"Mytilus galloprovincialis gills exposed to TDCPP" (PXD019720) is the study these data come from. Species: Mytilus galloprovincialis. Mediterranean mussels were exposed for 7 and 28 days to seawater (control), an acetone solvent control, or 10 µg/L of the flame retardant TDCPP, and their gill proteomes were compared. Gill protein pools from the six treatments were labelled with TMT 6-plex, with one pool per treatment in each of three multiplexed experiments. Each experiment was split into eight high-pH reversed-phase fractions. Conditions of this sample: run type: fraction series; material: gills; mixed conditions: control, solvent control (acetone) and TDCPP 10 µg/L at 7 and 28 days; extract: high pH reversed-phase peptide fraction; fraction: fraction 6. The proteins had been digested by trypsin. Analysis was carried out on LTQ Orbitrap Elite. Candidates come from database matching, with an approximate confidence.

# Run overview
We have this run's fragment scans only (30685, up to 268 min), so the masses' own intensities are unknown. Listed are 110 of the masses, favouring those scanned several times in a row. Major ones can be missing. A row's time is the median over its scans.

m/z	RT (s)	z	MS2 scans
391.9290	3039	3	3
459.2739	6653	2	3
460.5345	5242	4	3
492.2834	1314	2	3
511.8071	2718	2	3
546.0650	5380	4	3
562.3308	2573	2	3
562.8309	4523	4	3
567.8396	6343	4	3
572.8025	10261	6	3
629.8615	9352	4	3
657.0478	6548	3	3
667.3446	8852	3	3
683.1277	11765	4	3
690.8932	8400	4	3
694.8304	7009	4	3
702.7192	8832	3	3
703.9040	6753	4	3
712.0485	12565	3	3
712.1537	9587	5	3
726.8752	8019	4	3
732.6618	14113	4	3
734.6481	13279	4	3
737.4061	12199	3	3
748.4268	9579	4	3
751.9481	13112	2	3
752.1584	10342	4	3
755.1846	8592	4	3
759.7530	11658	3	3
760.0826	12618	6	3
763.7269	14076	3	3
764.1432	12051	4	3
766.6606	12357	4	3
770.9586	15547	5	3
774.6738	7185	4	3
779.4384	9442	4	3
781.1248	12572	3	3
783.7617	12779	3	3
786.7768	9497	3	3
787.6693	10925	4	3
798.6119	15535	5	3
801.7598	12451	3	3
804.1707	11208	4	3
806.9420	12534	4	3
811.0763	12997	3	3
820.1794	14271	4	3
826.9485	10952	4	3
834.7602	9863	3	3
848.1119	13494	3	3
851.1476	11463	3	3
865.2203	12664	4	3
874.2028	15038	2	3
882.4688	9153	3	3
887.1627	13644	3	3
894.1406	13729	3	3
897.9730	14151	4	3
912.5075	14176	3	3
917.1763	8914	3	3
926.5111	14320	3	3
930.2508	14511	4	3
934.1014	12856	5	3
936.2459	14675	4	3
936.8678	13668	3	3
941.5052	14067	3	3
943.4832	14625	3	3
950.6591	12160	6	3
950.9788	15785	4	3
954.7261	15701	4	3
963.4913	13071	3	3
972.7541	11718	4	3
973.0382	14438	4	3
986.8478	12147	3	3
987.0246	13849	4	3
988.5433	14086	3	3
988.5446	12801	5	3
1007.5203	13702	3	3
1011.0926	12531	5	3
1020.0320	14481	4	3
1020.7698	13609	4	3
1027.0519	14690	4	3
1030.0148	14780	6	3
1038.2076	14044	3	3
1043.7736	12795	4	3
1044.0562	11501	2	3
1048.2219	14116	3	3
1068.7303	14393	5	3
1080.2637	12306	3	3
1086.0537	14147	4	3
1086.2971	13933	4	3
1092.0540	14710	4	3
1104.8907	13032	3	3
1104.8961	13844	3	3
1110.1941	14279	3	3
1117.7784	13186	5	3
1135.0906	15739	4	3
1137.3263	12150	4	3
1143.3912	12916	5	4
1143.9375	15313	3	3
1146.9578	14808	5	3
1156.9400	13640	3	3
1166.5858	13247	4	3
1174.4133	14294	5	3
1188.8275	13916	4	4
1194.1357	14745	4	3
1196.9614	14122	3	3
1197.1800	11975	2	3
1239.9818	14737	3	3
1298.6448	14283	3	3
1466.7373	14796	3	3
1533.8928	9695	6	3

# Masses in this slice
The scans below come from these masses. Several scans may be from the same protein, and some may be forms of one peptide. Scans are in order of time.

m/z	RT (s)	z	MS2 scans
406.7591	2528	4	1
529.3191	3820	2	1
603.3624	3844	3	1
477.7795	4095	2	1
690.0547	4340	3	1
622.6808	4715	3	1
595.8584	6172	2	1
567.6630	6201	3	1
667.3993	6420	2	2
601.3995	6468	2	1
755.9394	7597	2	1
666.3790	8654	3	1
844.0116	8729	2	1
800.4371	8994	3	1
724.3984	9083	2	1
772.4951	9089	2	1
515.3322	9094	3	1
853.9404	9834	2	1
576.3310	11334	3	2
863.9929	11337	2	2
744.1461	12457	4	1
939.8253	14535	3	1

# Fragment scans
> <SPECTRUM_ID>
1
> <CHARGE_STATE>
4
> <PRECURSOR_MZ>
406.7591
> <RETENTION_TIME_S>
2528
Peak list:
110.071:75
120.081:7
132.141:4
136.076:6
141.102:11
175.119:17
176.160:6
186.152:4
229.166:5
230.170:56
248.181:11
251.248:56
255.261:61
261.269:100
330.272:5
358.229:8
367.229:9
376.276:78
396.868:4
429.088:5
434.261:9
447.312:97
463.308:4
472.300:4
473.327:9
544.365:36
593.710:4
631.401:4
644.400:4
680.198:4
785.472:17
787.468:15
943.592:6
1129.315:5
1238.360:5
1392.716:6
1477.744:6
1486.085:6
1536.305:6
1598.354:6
Best candidate: (+229.16)-QK(+229.16)LDHPAK(+229.16) (90%)
Protein: BED-type domain-containing protein (MGAL_10B012368, A0A8B6C5X0)
Peak assignments: 110.071 = immonium H; 230.170 = intact tag; 358.229 = b1; 376.276 = y1; 447.312 = y2; 472.300 = b4²⁺; 544.365 = y3; 943.592 = b4

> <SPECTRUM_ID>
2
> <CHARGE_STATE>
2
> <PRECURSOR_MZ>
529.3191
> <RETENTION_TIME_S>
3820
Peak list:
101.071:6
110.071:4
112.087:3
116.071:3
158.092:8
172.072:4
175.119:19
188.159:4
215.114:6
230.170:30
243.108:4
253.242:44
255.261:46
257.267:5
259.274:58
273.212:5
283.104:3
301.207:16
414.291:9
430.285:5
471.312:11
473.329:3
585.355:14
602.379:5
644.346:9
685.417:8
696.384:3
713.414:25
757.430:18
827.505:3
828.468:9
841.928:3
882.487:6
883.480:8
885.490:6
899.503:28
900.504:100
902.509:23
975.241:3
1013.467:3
Best candidate: (+229.16)-ALGNQLGR (99%)
Protein: Dynein heavy chain 1, cytosolic (MGAL_10B028898, A0A8B6BRE7)
Peak assignments: 101.071 = immonium Q; 112.087 = immonium R-NH3; 158.092 = y1-NH3; 175.119 = y1; 215.114 = y2-NH3; 230.170 = intact tag; 273.212 = a1; 301.207 = b1; 414.291 = b2; 471.312 = b3; 585.355 = b4; 644.346 = y6; 685.417 = a5; 696.384 = b5-NH3; 713.414 = b5; 757.430 = y7

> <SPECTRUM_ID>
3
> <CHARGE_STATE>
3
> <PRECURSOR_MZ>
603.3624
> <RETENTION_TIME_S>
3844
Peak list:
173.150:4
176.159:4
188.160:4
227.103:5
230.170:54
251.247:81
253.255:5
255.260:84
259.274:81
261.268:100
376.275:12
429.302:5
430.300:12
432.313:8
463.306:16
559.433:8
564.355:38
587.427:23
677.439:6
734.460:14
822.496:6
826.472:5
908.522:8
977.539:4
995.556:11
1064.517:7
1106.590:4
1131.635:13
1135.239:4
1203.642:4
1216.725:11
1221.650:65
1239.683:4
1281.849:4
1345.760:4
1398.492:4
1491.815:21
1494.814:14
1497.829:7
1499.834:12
Best candidate: (+229.16)-K(+229.16)PESSSGLTSK(+229.16) (99%)
Protein: BED-type domain-containing protein (MGAL_10B012368, A0A8B6C5X0)
Peak assignments: 230.170 = intact tag; 376.275 = y1; 463.306 = y2; 559.433 = a1; 564.355 = y3; 587.427 = b1; 677.439 = y4; 734.460 = y5; 908.522 = y7; 977.539 = y8-H2O; 995.556 = y8; 1106.590 = y9-H2O; 1131.635 = b7; 1203.642 = y10-H2O; 1221.650 = y10; 1345.760 = b9

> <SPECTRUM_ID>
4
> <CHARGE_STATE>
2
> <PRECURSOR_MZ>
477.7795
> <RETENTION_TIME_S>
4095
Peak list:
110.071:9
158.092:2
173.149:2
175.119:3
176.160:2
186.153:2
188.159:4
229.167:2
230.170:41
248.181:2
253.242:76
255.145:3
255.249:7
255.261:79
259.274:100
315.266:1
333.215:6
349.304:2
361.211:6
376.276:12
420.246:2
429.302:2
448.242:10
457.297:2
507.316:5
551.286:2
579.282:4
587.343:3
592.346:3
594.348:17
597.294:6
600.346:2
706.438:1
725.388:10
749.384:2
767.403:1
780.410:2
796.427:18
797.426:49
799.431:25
Best candidate: unidentified

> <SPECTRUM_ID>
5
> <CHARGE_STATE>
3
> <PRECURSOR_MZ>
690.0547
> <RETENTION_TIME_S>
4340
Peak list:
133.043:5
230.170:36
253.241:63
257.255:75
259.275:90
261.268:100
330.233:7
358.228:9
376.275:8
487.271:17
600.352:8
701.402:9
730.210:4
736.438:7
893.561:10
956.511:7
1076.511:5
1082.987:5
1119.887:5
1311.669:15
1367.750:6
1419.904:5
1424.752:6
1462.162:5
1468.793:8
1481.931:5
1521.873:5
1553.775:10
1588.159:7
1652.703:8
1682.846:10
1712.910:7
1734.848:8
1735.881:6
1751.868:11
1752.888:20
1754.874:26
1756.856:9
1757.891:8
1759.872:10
Best candidate: (+229.16)-QEITC(+57.02)QSVC(+57.02)K(+229.16)K(+229.16) (90%)
Protein: Transmembrane 9 superfamily member (MGAL_10B041230, A0A8B6CSF5)
Peak assignments: 133.043 = immonium C(cam); 230.170 = intact tag; 330.233 = a1; 358.228 = b1; 376.275 = y1; 487.271 = b2; 600.352 = b3; 701.402 = b4; 893.561 = y3; 1076.511 = b7; 1367.750 = y7; 1468.793 = y8

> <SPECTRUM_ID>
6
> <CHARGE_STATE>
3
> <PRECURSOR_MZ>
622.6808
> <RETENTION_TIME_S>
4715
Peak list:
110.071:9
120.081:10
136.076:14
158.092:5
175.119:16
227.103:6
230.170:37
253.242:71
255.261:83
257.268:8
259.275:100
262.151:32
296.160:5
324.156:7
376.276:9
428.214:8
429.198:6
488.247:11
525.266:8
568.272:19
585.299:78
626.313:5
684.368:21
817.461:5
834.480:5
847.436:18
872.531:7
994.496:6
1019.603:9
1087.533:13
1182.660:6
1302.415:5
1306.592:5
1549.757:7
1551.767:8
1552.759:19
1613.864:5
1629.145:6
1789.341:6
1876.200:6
Best candidate: (+229.16)-K(+229.16)GNNFYVPPESR (99%)
Protein: Large ribosomal subunit protein uL30 (MGAL_10B033177, A0A8B6E6I0)
Peak assignments: 120.081 = immonium F; 136.076 = immonium Y; 158.092 = y1-NH3; 175.119 = y1; 230.170 = intact tag; 262.151 = y2; 324.156 = internal PPE; 488.247 = y4; 568.272 = y5-NH3; 585.299 = y5; 684.368 = y6; 847.436 = y7; 872.531 = b4; 994.496 = y8; 1019.603 = b5; 1182.660 = b6

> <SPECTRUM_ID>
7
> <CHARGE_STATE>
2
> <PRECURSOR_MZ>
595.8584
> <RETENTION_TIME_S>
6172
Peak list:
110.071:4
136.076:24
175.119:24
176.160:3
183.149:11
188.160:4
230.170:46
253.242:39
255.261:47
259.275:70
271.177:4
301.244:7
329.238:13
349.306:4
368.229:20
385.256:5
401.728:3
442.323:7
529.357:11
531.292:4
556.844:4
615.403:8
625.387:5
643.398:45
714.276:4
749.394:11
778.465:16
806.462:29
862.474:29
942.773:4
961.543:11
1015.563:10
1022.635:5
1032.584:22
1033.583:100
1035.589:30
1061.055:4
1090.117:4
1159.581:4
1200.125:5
Best candidate: (+229.16)-VLSNYPIR (99%)
Protein: fumarate hydratase (MGAL_10B058932, A0A8B6CSE8)
Peak assignments: 136.076 = immonium Y; 175.119 = y1; 230.170 = intact tag; 271.177 = y2-NH3; 301.244 = a1; 329.238 = b1; 368.229 = y3-NH3; 385.256 = y3; 442.323 = b2; 529.357 = b3; 531.292 = y4-NH3; 615.403 = a4; 625.387 = b4-H2O; 643.398 = b4; 749.394 = y6; 778.465 = a5; 806.462 = b5; 862.474 = y7

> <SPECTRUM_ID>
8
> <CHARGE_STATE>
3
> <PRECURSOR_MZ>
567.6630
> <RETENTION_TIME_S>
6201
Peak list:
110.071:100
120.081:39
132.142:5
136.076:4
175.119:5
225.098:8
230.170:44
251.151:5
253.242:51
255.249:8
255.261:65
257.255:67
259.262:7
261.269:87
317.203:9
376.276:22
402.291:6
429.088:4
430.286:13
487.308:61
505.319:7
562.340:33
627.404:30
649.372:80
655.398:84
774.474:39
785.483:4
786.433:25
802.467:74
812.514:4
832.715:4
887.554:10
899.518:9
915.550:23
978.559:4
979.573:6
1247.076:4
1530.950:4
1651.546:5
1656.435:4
Best candidate: (+229.16)-SLGPAFLHSGEK(+229.16) (99%)
Protein: Dynein heavy chain 1, cytosolic (MGAL_10B028898, A0A8B6BRE7)
Peak assignments: 110.071 = immonium H; 120.081 = immonium F; 225.098 = internal HS; 230.170 = intact tag; 251.151 = internal LH; 317.203 = b1; 376.276 = y1; 402.291 = a2; 430.286 = b2; 487.308 = b3; 505.319 = y2; 562.340 = y3; 627.404 = a5; 649.372 = y4; 655.398 = b5; 774.474 = a6; 786.433 = y5; 802.467 = b6; 887.554 = a7; 899.518 = y6; 915.550 = b7

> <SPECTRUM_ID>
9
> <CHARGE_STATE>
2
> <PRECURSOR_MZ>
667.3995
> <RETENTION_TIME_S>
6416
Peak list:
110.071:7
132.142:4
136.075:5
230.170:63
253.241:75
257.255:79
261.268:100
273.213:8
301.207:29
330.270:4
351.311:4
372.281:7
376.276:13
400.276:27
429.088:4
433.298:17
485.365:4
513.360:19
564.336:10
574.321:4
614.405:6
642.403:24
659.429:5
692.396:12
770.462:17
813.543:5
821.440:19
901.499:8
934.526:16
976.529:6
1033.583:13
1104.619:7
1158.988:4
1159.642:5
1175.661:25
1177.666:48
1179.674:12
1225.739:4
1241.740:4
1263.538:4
Best candidate: (+229.16)-AVLEQMGK(+229.16) (99%)
Protein: Uncharacterized protein (MGAL_10B053203, A0A8B6FKL3)
Peak assignments: 230.170 = intact tag; 273.213 = a1; 301.207 = b1; 372.281 = a2; 376.276 = y1; 400.276 = b2; 433.298 = y2; 485.365 = a3; 513.360 = b3; 564.336 = y3; 614.405 = a4; 642.403 = b4; 692.396 = y4; 770.462 = b5; 821.440 = y5; 901.499 = b6; 934.526 = y6; 1033.583 = y7

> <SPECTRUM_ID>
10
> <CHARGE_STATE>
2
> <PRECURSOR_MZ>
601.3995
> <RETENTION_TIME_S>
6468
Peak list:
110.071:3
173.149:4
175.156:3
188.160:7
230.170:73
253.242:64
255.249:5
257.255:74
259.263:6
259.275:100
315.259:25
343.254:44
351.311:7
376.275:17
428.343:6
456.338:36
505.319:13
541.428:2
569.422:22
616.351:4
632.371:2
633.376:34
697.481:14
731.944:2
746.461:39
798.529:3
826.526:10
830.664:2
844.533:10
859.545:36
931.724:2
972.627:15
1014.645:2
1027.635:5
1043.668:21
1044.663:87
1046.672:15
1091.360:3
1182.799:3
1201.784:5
Best candidate: (+229.16)-LIIGAEK(+229.16) (45%) or (+229.16)-IILGAEK(+229.16) (45%)
I/L variants: identical fragment masses.
Protein: SAP domain-containing protein (MGAL_10B037657, A0A8B6CKB1)
Peak assignments under the best match: 230.170 = intact tag; 315.259 = a1; 343.254 = b1; 376.275 = y1; 428.343 = a2; 456.338 = b2; 505.319 = y2; 541.428 = a3; 569.422 = b3; 616.351 = y4-NH3; 633.376 = y4; 697.481 = b5; 746.461 = y5; 798.529 = a6; 826.526 = b6; 859.545 = y6; 1201.784 = precursor

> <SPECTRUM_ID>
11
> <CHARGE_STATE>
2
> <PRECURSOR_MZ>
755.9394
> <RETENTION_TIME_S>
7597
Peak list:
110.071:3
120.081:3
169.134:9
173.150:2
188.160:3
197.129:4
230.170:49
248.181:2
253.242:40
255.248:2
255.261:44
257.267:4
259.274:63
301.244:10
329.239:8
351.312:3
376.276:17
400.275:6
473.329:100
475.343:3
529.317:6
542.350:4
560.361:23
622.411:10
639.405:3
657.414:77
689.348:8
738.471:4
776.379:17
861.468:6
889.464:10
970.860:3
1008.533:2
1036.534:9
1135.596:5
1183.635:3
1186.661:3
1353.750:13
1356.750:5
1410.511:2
Best candidate: (+229.16)-VAEC(+57.02)SIFVK(+229.16) (99%)
Protein: Speckle targeted PIP5K1A-regulated poly(A) polymerase (MGAL_10B014408, A0A8B6EVB3)
Peak assignments: 120.081 = immonium F; 230.170 = intact tag; 301.244 = a1; 329.239 = b1; 376.276 = y1; 400.275 = b2; 475.343 = y2; 529.317 = b3; 622.411 = y3; 689.348 = b4; 776.379 = b5; 861.468 = a6; 889.464 = b6; 1008.533 = a7; 1036.534 = b7; 1135.596 = b8

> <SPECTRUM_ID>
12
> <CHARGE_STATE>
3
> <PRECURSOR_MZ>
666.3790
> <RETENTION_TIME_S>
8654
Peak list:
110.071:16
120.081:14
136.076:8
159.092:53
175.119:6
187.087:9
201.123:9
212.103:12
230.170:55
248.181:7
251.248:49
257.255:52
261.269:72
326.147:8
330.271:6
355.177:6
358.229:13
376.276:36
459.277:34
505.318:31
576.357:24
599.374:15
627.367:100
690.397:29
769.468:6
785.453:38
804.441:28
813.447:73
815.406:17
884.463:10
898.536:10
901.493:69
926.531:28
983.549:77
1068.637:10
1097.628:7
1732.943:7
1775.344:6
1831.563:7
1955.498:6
Best candidate: (+229.16)-QTPAWLGLPNNAEK(+229.16) (99%)
Protein: Dynein heavy chain 1, cytosolic (MGAL_10B028898, A0A8B6BRE7)
Peak assignments: 159.092 = immonium W; 212.103 = internal PN; 230.170 = intact tag; 326.147 = internal PNN; 355.177 = internal PAW; 358.229 = b1; 376.276 = y1; 459.277 = b2; 505.318 = y2; 576.357 = y3; 599.374 = a4; 627.367 = b4; 690.397 = y4; 785.453 = a5; 804.441 = y5; 813.447 = b5; 884.463 = y6-NH3; 898.536 = a6; 901.493 = y6; 926.531 = b6; 983.549 = b7

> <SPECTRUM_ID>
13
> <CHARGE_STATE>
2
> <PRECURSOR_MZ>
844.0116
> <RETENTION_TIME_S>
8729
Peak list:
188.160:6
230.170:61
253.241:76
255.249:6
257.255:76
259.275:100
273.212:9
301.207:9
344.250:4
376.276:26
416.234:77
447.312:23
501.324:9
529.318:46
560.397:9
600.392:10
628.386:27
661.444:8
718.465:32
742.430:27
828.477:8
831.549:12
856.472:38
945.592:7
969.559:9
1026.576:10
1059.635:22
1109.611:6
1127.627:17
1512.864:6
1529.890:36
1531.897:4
Best candidate: (+229.16)-ADLVNNLGTIAK(+229.16) (99%)
Protein: Heat shock protein 90 (hsp90-2, C0Z203)
Peak assignments: 230.170 = intact tag; 273.212 = a1; 301.207 = b1; 376.276 = y1; 416.234 = b2; 447.312 = y2; 501.324 = a3; 529.318 = b3; 560.397 = y3; 600.392 = a4; 628.386 = b4; 661.444 = y4; 718.465 = y5; 742.430 = b5; 828.477 = a6; 831.549 = y6; 856.472 = b6; 945.592 = y7; 969.559 = b7; 1026.576 = b8; 1059.635 = y8; 1109.611 = b9-H2O; 1127.627 = b9

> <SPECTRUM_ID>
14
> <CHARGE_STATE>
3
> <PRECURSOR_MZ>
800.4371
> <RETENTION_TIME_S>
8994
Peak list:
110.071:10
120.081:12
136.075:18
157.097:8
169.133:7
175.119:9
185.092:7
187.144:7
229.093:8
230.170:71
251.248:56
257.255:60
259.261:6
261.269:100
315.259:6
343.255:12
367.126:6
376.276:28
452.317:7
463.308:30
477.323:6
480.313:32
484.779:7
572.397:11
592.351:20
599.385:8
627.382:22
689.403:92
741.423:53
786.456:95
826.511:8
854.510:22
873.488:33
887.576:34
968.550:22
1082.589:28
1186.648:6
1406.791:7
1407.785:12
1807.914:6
Best candidate: (+229.16)-LHFNINNMVDVSPPESK(+229.16) (90%)
Protein: Reverse transcriptase domain-containing protein (MGAL_10B089913, A0A8B6BZ12)
Peak assignments: 110.071 = immonium H; 120.081 = immonium F; 157.097 = internal SP-CO; 185.092 = internal SP; 229.093 = internal NN; 230.170 = intact tag; 315.259 = a1; 343.255 = b1; 376.276 = y1; 452.317 = a2; 463.308 = y2; 480.313 = b2; 484.779 = b6²⁺; 592.351 = y3; 599.385 = a3; 627.382 = b3; 689.403 = y4; 741.423 = b4; 786.456 = y5; 826.511 = a5; 854.510 = b5; 873.488 = y6; 968.550 = b6; 1082.589 = b7; 1186.648 = y9

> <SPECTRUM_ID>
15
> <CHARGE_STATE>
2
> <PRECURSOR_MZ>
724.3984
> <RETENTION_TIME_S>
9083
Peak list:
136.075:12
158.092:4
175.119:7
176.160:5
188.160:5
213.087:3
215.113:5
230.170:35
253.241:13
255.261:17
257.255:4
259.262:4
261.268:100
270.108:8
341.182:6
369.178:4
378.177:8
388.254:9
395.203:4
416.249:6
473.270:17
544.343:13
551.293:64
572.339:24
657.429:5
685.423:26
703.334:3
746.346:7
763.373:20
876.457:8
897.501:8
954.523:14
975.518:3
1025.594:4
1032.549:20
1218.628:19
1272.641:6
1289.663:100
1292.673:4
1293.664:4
Best candidate: (+229.16)-WGVLPDGVYGR (75%) or something unlisted (25%)
Peak assignments: 136.075 = immonium Y; 158.092 = y1-NH3; 175.119 = y1; 213.087 = internal PD; 215.113 = y2-NH3; 230.170 = intact tag; 270.108 = internal PDG; 369.178 = internal PDGV; 378.177 = y3-NH3; 388.254 = a1; 395.203 = y3; 416.249 = b1; 473.270 = b2; 544.343 = a3; 551.293 = y5; 572.339 = b3; 657.429 = a4; 685.423 = b4; 746.346 = y7-NH3; 763.373 = y7; 876.457 = y8; 897.501 = b6; 954.523 = b7; 975.518 = y9; 1032.549 = y10

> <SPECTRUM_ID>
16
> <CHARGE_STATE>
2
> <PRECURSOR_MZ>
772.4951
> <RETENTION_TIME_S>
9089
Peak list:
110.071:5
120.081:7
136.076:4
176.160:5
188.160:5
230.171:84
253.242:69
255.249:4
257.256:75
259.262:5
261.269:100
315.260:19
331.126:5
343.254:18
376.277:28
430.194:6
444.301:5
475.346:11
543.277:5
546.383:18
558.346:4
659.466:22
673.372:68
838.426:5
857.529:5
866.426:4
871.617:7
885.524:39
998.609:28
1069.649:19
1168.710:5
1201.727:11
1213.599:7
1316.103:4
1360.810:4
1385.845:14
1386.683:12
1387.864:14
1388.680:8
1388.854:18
Best candidate: (+229.16)-ITNDVILAVK(+229.16) (99%)
Protein: Syntaxin-binding protein 1 (MGAL_10B014175, A0A8B6GDM0)
Peak assignments: 230.171 = intact tag; 315.260 = a1; 331.126 = internal TND; 343.254 = b1; 376.277 = y1; 430.194 = internal TNDV; 444.301 = b2; 475.346 = y2; 546.383 = y3; 558.346 = b3; 659.466 = y4; 673.372 = b4; 857.529 = a6; 871.617 = y6; 885.524 = b6; 998.609 = b7; 1069.649 = b8; 1168.710 = b9; 1201.727 = y9

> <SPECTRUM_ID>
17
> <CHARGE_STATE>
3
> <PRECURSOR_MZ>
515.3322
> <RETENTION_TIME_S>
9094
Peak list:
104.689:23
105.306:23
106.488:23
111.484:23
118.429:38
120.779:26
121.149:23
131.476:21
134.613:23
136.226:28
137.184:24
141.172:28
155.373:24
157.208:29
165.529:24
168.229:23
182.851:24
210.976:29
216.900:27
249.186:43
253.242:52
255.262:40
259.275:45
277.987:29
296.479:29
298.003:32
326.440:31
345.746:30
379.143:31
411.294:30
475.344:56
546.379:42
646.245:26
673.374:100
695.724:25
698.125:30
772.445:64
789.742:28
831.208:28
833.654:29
The same neutral mass as scan 16, at another charge and at about the same time. Shared peaks include scan 16's b4, y2 and y3.
Best candidate: (+229.16)-ITNDVILAVK(+229.16) (90%)
Protein: Syntaxin-binding protein 1 (MGAL_10B014175, A0A8B6GDM0)
Peak assignments: 475.344 = y2; 546.379 = y3; 673.374 = b4; 772.445 = b5

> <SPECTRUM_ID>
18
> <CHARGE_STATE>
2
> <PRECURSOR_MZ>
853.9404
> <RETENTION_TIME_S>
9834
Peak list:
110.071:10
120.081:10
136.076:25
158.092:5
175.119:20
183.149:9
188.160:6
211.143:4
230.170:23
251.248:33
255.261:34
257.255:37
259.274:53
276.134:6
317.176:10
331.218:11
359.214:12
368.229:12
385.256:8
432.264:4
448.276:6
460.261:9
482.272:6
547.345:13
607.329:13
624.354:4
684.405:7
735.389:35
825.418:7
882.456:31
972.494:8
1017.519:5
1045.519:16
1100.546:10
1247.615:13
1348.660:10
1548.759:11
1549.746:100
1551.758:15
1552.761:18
Best candidate: (+229.16)-ETFQFYYNPLR (99%)
Protein: Syntaxin-binding protein 1 (MGAL_10B014175, A0A8B6GDM0)
Peak assignments: 120.081 = immonium F; 136.076 = immonium Y; 158.092 = y1-NH3; 175.119 = y1; 230.170 = intact tag; 331.218 = a1; 359.214 = b1; 368.229 = y3-NH3; 385.256 = y3; 432.264 = a2; 460.261 = b2; 482.272 = y4-NH3; 607.329 = b3; 735.389 = b4; 825.418 = y6; 882.456 = b5; 972.494 = y7; 1017.519 = a6; 1045.519 = b6; 1100.546 = y8; 1247.615 = y9; 1348.660 = y10

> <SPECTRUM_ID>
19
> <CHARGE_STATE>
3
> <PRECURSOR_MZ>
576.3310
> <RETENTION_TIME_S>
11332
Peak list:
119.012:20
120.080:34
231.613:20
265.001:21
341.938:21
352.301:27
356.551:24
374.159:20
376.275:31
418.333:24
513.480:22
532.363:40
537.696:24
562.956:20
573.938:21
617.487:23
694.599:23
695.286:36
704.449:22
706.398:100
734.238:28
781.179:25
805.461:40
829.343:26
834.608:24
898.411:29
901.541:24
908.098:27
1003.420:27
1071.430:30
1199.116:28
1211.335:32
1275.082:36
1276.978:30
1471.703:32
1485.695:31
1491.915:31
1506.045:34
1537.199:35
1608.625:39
Best candidate: (+229.16)-TFLDVFDQGVK(+229.16) (90%)
Protein: EF-hand domain-containing protein (MGAL_10B082737, A0A8B6EM03)
Peak assignments: 120.080 = immonium F; 376.275 = y1; 532.363 = y3; 706.398 = b4; 805.461 = b5

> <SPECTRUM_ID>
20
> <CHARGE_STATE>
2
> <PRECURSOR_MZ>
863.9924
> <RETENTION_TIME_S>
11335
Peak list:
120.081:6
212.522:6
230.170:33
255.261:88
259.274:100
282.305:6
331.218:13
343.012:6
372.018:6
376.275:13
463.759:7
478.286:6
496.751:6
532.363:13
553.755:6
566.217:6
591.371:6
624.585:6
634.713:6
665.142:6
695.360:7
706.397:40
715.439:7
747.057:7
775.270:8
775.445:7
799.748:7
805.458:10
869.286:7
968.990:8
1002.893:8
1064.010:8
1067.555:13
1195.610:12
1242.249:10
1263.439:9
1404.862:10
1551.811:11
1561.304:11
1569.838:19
The same neutral mass as scan 19, at another charge and at about the same time. Recurring here: that scan's b4, b5, y1 and y3.
Best candidate: (+229.16)-TFLDVFDQGVK(+229.16) (99%)
Protein: EF-hand domain-containing protein (MGAL_10B082737, A0A8B6EM03)
Peak assignments: 120.081 = immonium F; 230.170 = intact tag; 331.218 = b1; 376.275 = y1; 478.286 = b2; 532.363 = y3; 591.371 = b3; 706.397 = b4; 775.445 = y5; 805.458 = b5; 1067.555 = b7; 1195.610 = b8

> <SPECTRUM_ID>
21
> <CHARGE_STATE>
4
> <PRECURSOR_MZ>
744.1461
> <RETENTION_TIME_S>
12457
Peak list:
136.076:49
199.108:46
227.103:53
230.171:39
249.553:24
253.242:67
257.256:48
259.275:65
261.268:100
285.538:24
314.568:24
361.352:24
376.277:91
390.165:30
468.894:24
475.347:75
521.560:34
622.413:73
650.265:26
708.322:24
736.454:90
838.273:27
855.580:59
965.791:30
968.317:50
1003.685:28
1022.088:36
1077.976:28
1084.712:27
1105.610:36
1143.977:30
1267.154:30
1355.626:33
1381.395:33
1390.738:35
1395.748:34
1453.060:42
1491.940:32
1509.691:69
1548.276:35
Best candidate: (+229.16)-RVFIMDNC(+57.02)EDLIPEYLNFVK(+229.16) (90%)
Protein: Heat shock protein 90 (hsp90-2, C0Z203)
Peak assignments: 136.076 = immonium Y; 230.171 = intact tag; 376.277 = y1; 390.165 = internal PEY; 475.347 = y2; 622.413 = y3; 736.454 = y4; 1105.610 = b7; 1509.691 = b10

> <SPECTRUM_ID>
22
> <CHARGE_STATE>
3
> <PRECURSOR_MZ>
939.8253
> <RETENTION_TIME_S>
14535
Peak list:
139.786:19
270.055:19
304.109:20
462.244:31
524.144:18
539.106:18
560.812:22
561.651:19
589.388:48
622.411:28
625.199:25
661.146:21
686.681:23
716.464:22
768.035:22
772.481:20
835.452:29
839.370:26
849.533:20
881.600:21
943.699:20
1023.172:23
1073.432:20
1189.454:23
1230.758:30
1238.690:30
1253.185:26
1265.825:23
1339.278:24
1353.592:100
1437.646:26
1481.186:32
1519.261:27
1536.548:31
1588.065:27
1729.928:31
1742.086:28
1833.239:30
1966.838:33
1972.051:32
Best candidate: (+229.16)-VFIMDNC(+57.02)EDLIPEYLNFVK(+229.16) (90%)
Protein: Heat shock protein 90 (hsp90-2, C0Z203)
Peak assignments: 589.388 = b3; 622.411 = y3; 835.452 = b5; 849.533 = y5; 1238.690 = y8; 1353.592 = b9

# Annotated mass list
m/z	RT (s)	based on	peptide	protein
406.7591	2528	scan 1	(+229.16)-QK(+229.16)LDHPAK(+229.16)	BED-type domain-containing protein (A0A8B6C5X0)
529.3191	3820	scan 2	(+229.16)-ALGNQLGR	Dynein heavy chain 1, cytosolic (A0A8B6BRE7)
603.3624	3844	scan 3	(+229.16)-K(+229.16)PESSSGLTSK(+229.16)	BED-type domain-containing protein (A0A8B6C5X0)
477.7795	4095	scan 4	unknown	-
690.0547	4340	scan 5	(+229.16)-QEITC(+57.02)QSVC(+57.02)K(+229.16)K(+229.16)	Transmembrane 9 superfamily member (A0A8B6CSF5)
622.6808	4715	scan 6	(+229.16)-K(+229.16)GNNFYVPPESR	Large ribosomal subunit protein uL30 (A0A8B6E6I0)
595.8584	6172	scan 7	(+229.16)-VLSNYPIR	fumarate hydratase (A0A8B6CSE8)
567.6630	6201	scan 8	(+229.16)-SLGPAFLHSGEK(+229.16)	Dynein heavy chain 1, cytosolic (A0A8B6BRE7)
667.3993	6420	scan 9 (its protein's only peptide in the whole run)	(+229.16)-AVLEQMGK(+229.16)	Uncharacterized protein (A0A8B6FKL3) (rests on one peptide)
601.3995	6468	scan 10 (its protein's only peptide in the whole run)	(+229.16)-LIIGAEK(+229.16) (I or L uncertain)	SAP domain-containing protein (A0A8B6CKB1) (rests on one peptide)
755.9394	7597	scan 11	(+229.16)-VAEC(+57.02)SIFVK(+229.16)	Speckle targeted PIP5K1A-regulated poly(A) polymerase (A0A8B6EVB3)
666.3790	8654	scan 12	(+229.16)-QTPAWLGLPNNAEK(+229.16)	Dynein heavy chain 1, cytosolic (A0A8B6BRE7)
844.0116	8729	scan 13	(+229.16)-ADLVNNLGTIAK(+229.16)	hsp90-2
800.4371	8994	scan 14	(+229.16)-LHFNINNMVDVSPPESK(+229.16)	Reverse transcriptase domain-containing protein (A0A8B6BZ12)
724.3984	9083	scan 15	(+229.16)-WGVLPDGVYGR (uncertain)	-
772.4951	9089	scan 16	(+229.16)-ITNDVILAVK(+229.16)	Syntaxin-binding protein 1 (A0A8B6GDM0)
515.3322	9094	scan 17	(+229.16)-ITNDVILAVK(+229.16)	Syntaxin-binding protein 1 (A0A8B6GDM0)
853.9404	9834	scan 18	(+229.16)-ETFQFYYNPLR	Syntaxin-binding protein 1 (A0A8B6GDM0)
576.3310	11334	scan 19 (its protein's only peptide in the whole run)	(+229.16)-TFLDVFDQGVK(+229.16)	EF-hand domain-containing protein (A0A8B6EM03) (rests on one peptide)
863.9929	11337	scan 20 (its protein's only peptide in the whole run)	(+229.16)-TFLDVFDQGVK(+229.16)	EF-hand domain-containing protein (A0A8B6EM03) (rests on one peptide)
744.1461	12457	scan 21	(+229.16)-RVFIMDNC(+57.02)EDLIPEYLNFVK(+229.16)	hsp90-2
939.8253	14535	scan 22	(+229.16)-VFIMDNC(+57.02)EDLIPEYLNFVK(+229.16)	hsp90-2

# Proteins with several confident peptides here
- Scans 1 and 3: 2 peptides of BED-type domain-containing protein (MGAL_10B012368, A0A8B6C5X0). These scans cover residues 96-103 and 294-304 of its 363 residues.
- Scans 2, 8 and 12: 3 peptides of Dynein heavy chain 1, cytosolic (MGAL_10B028898, A0A8B6BRE7). These scans cover residues 15-22, 2104-2115 and 2417-2430 of its 2755 residues.
- Scans 13, 21 and 22: 3 peptides of Heat shock protein 90 (hsp90-2, C0Z203). These scans cover residues 97-108 and 359-378 of its 722 residues.
- Scans 16, 17 and 18: 2 peptides of Syntaxin-binding protein 1 (MGAL_10B014175, A0A8B6GDM0). These scans cover residues 11-20 and 148-158 of its 596 residues.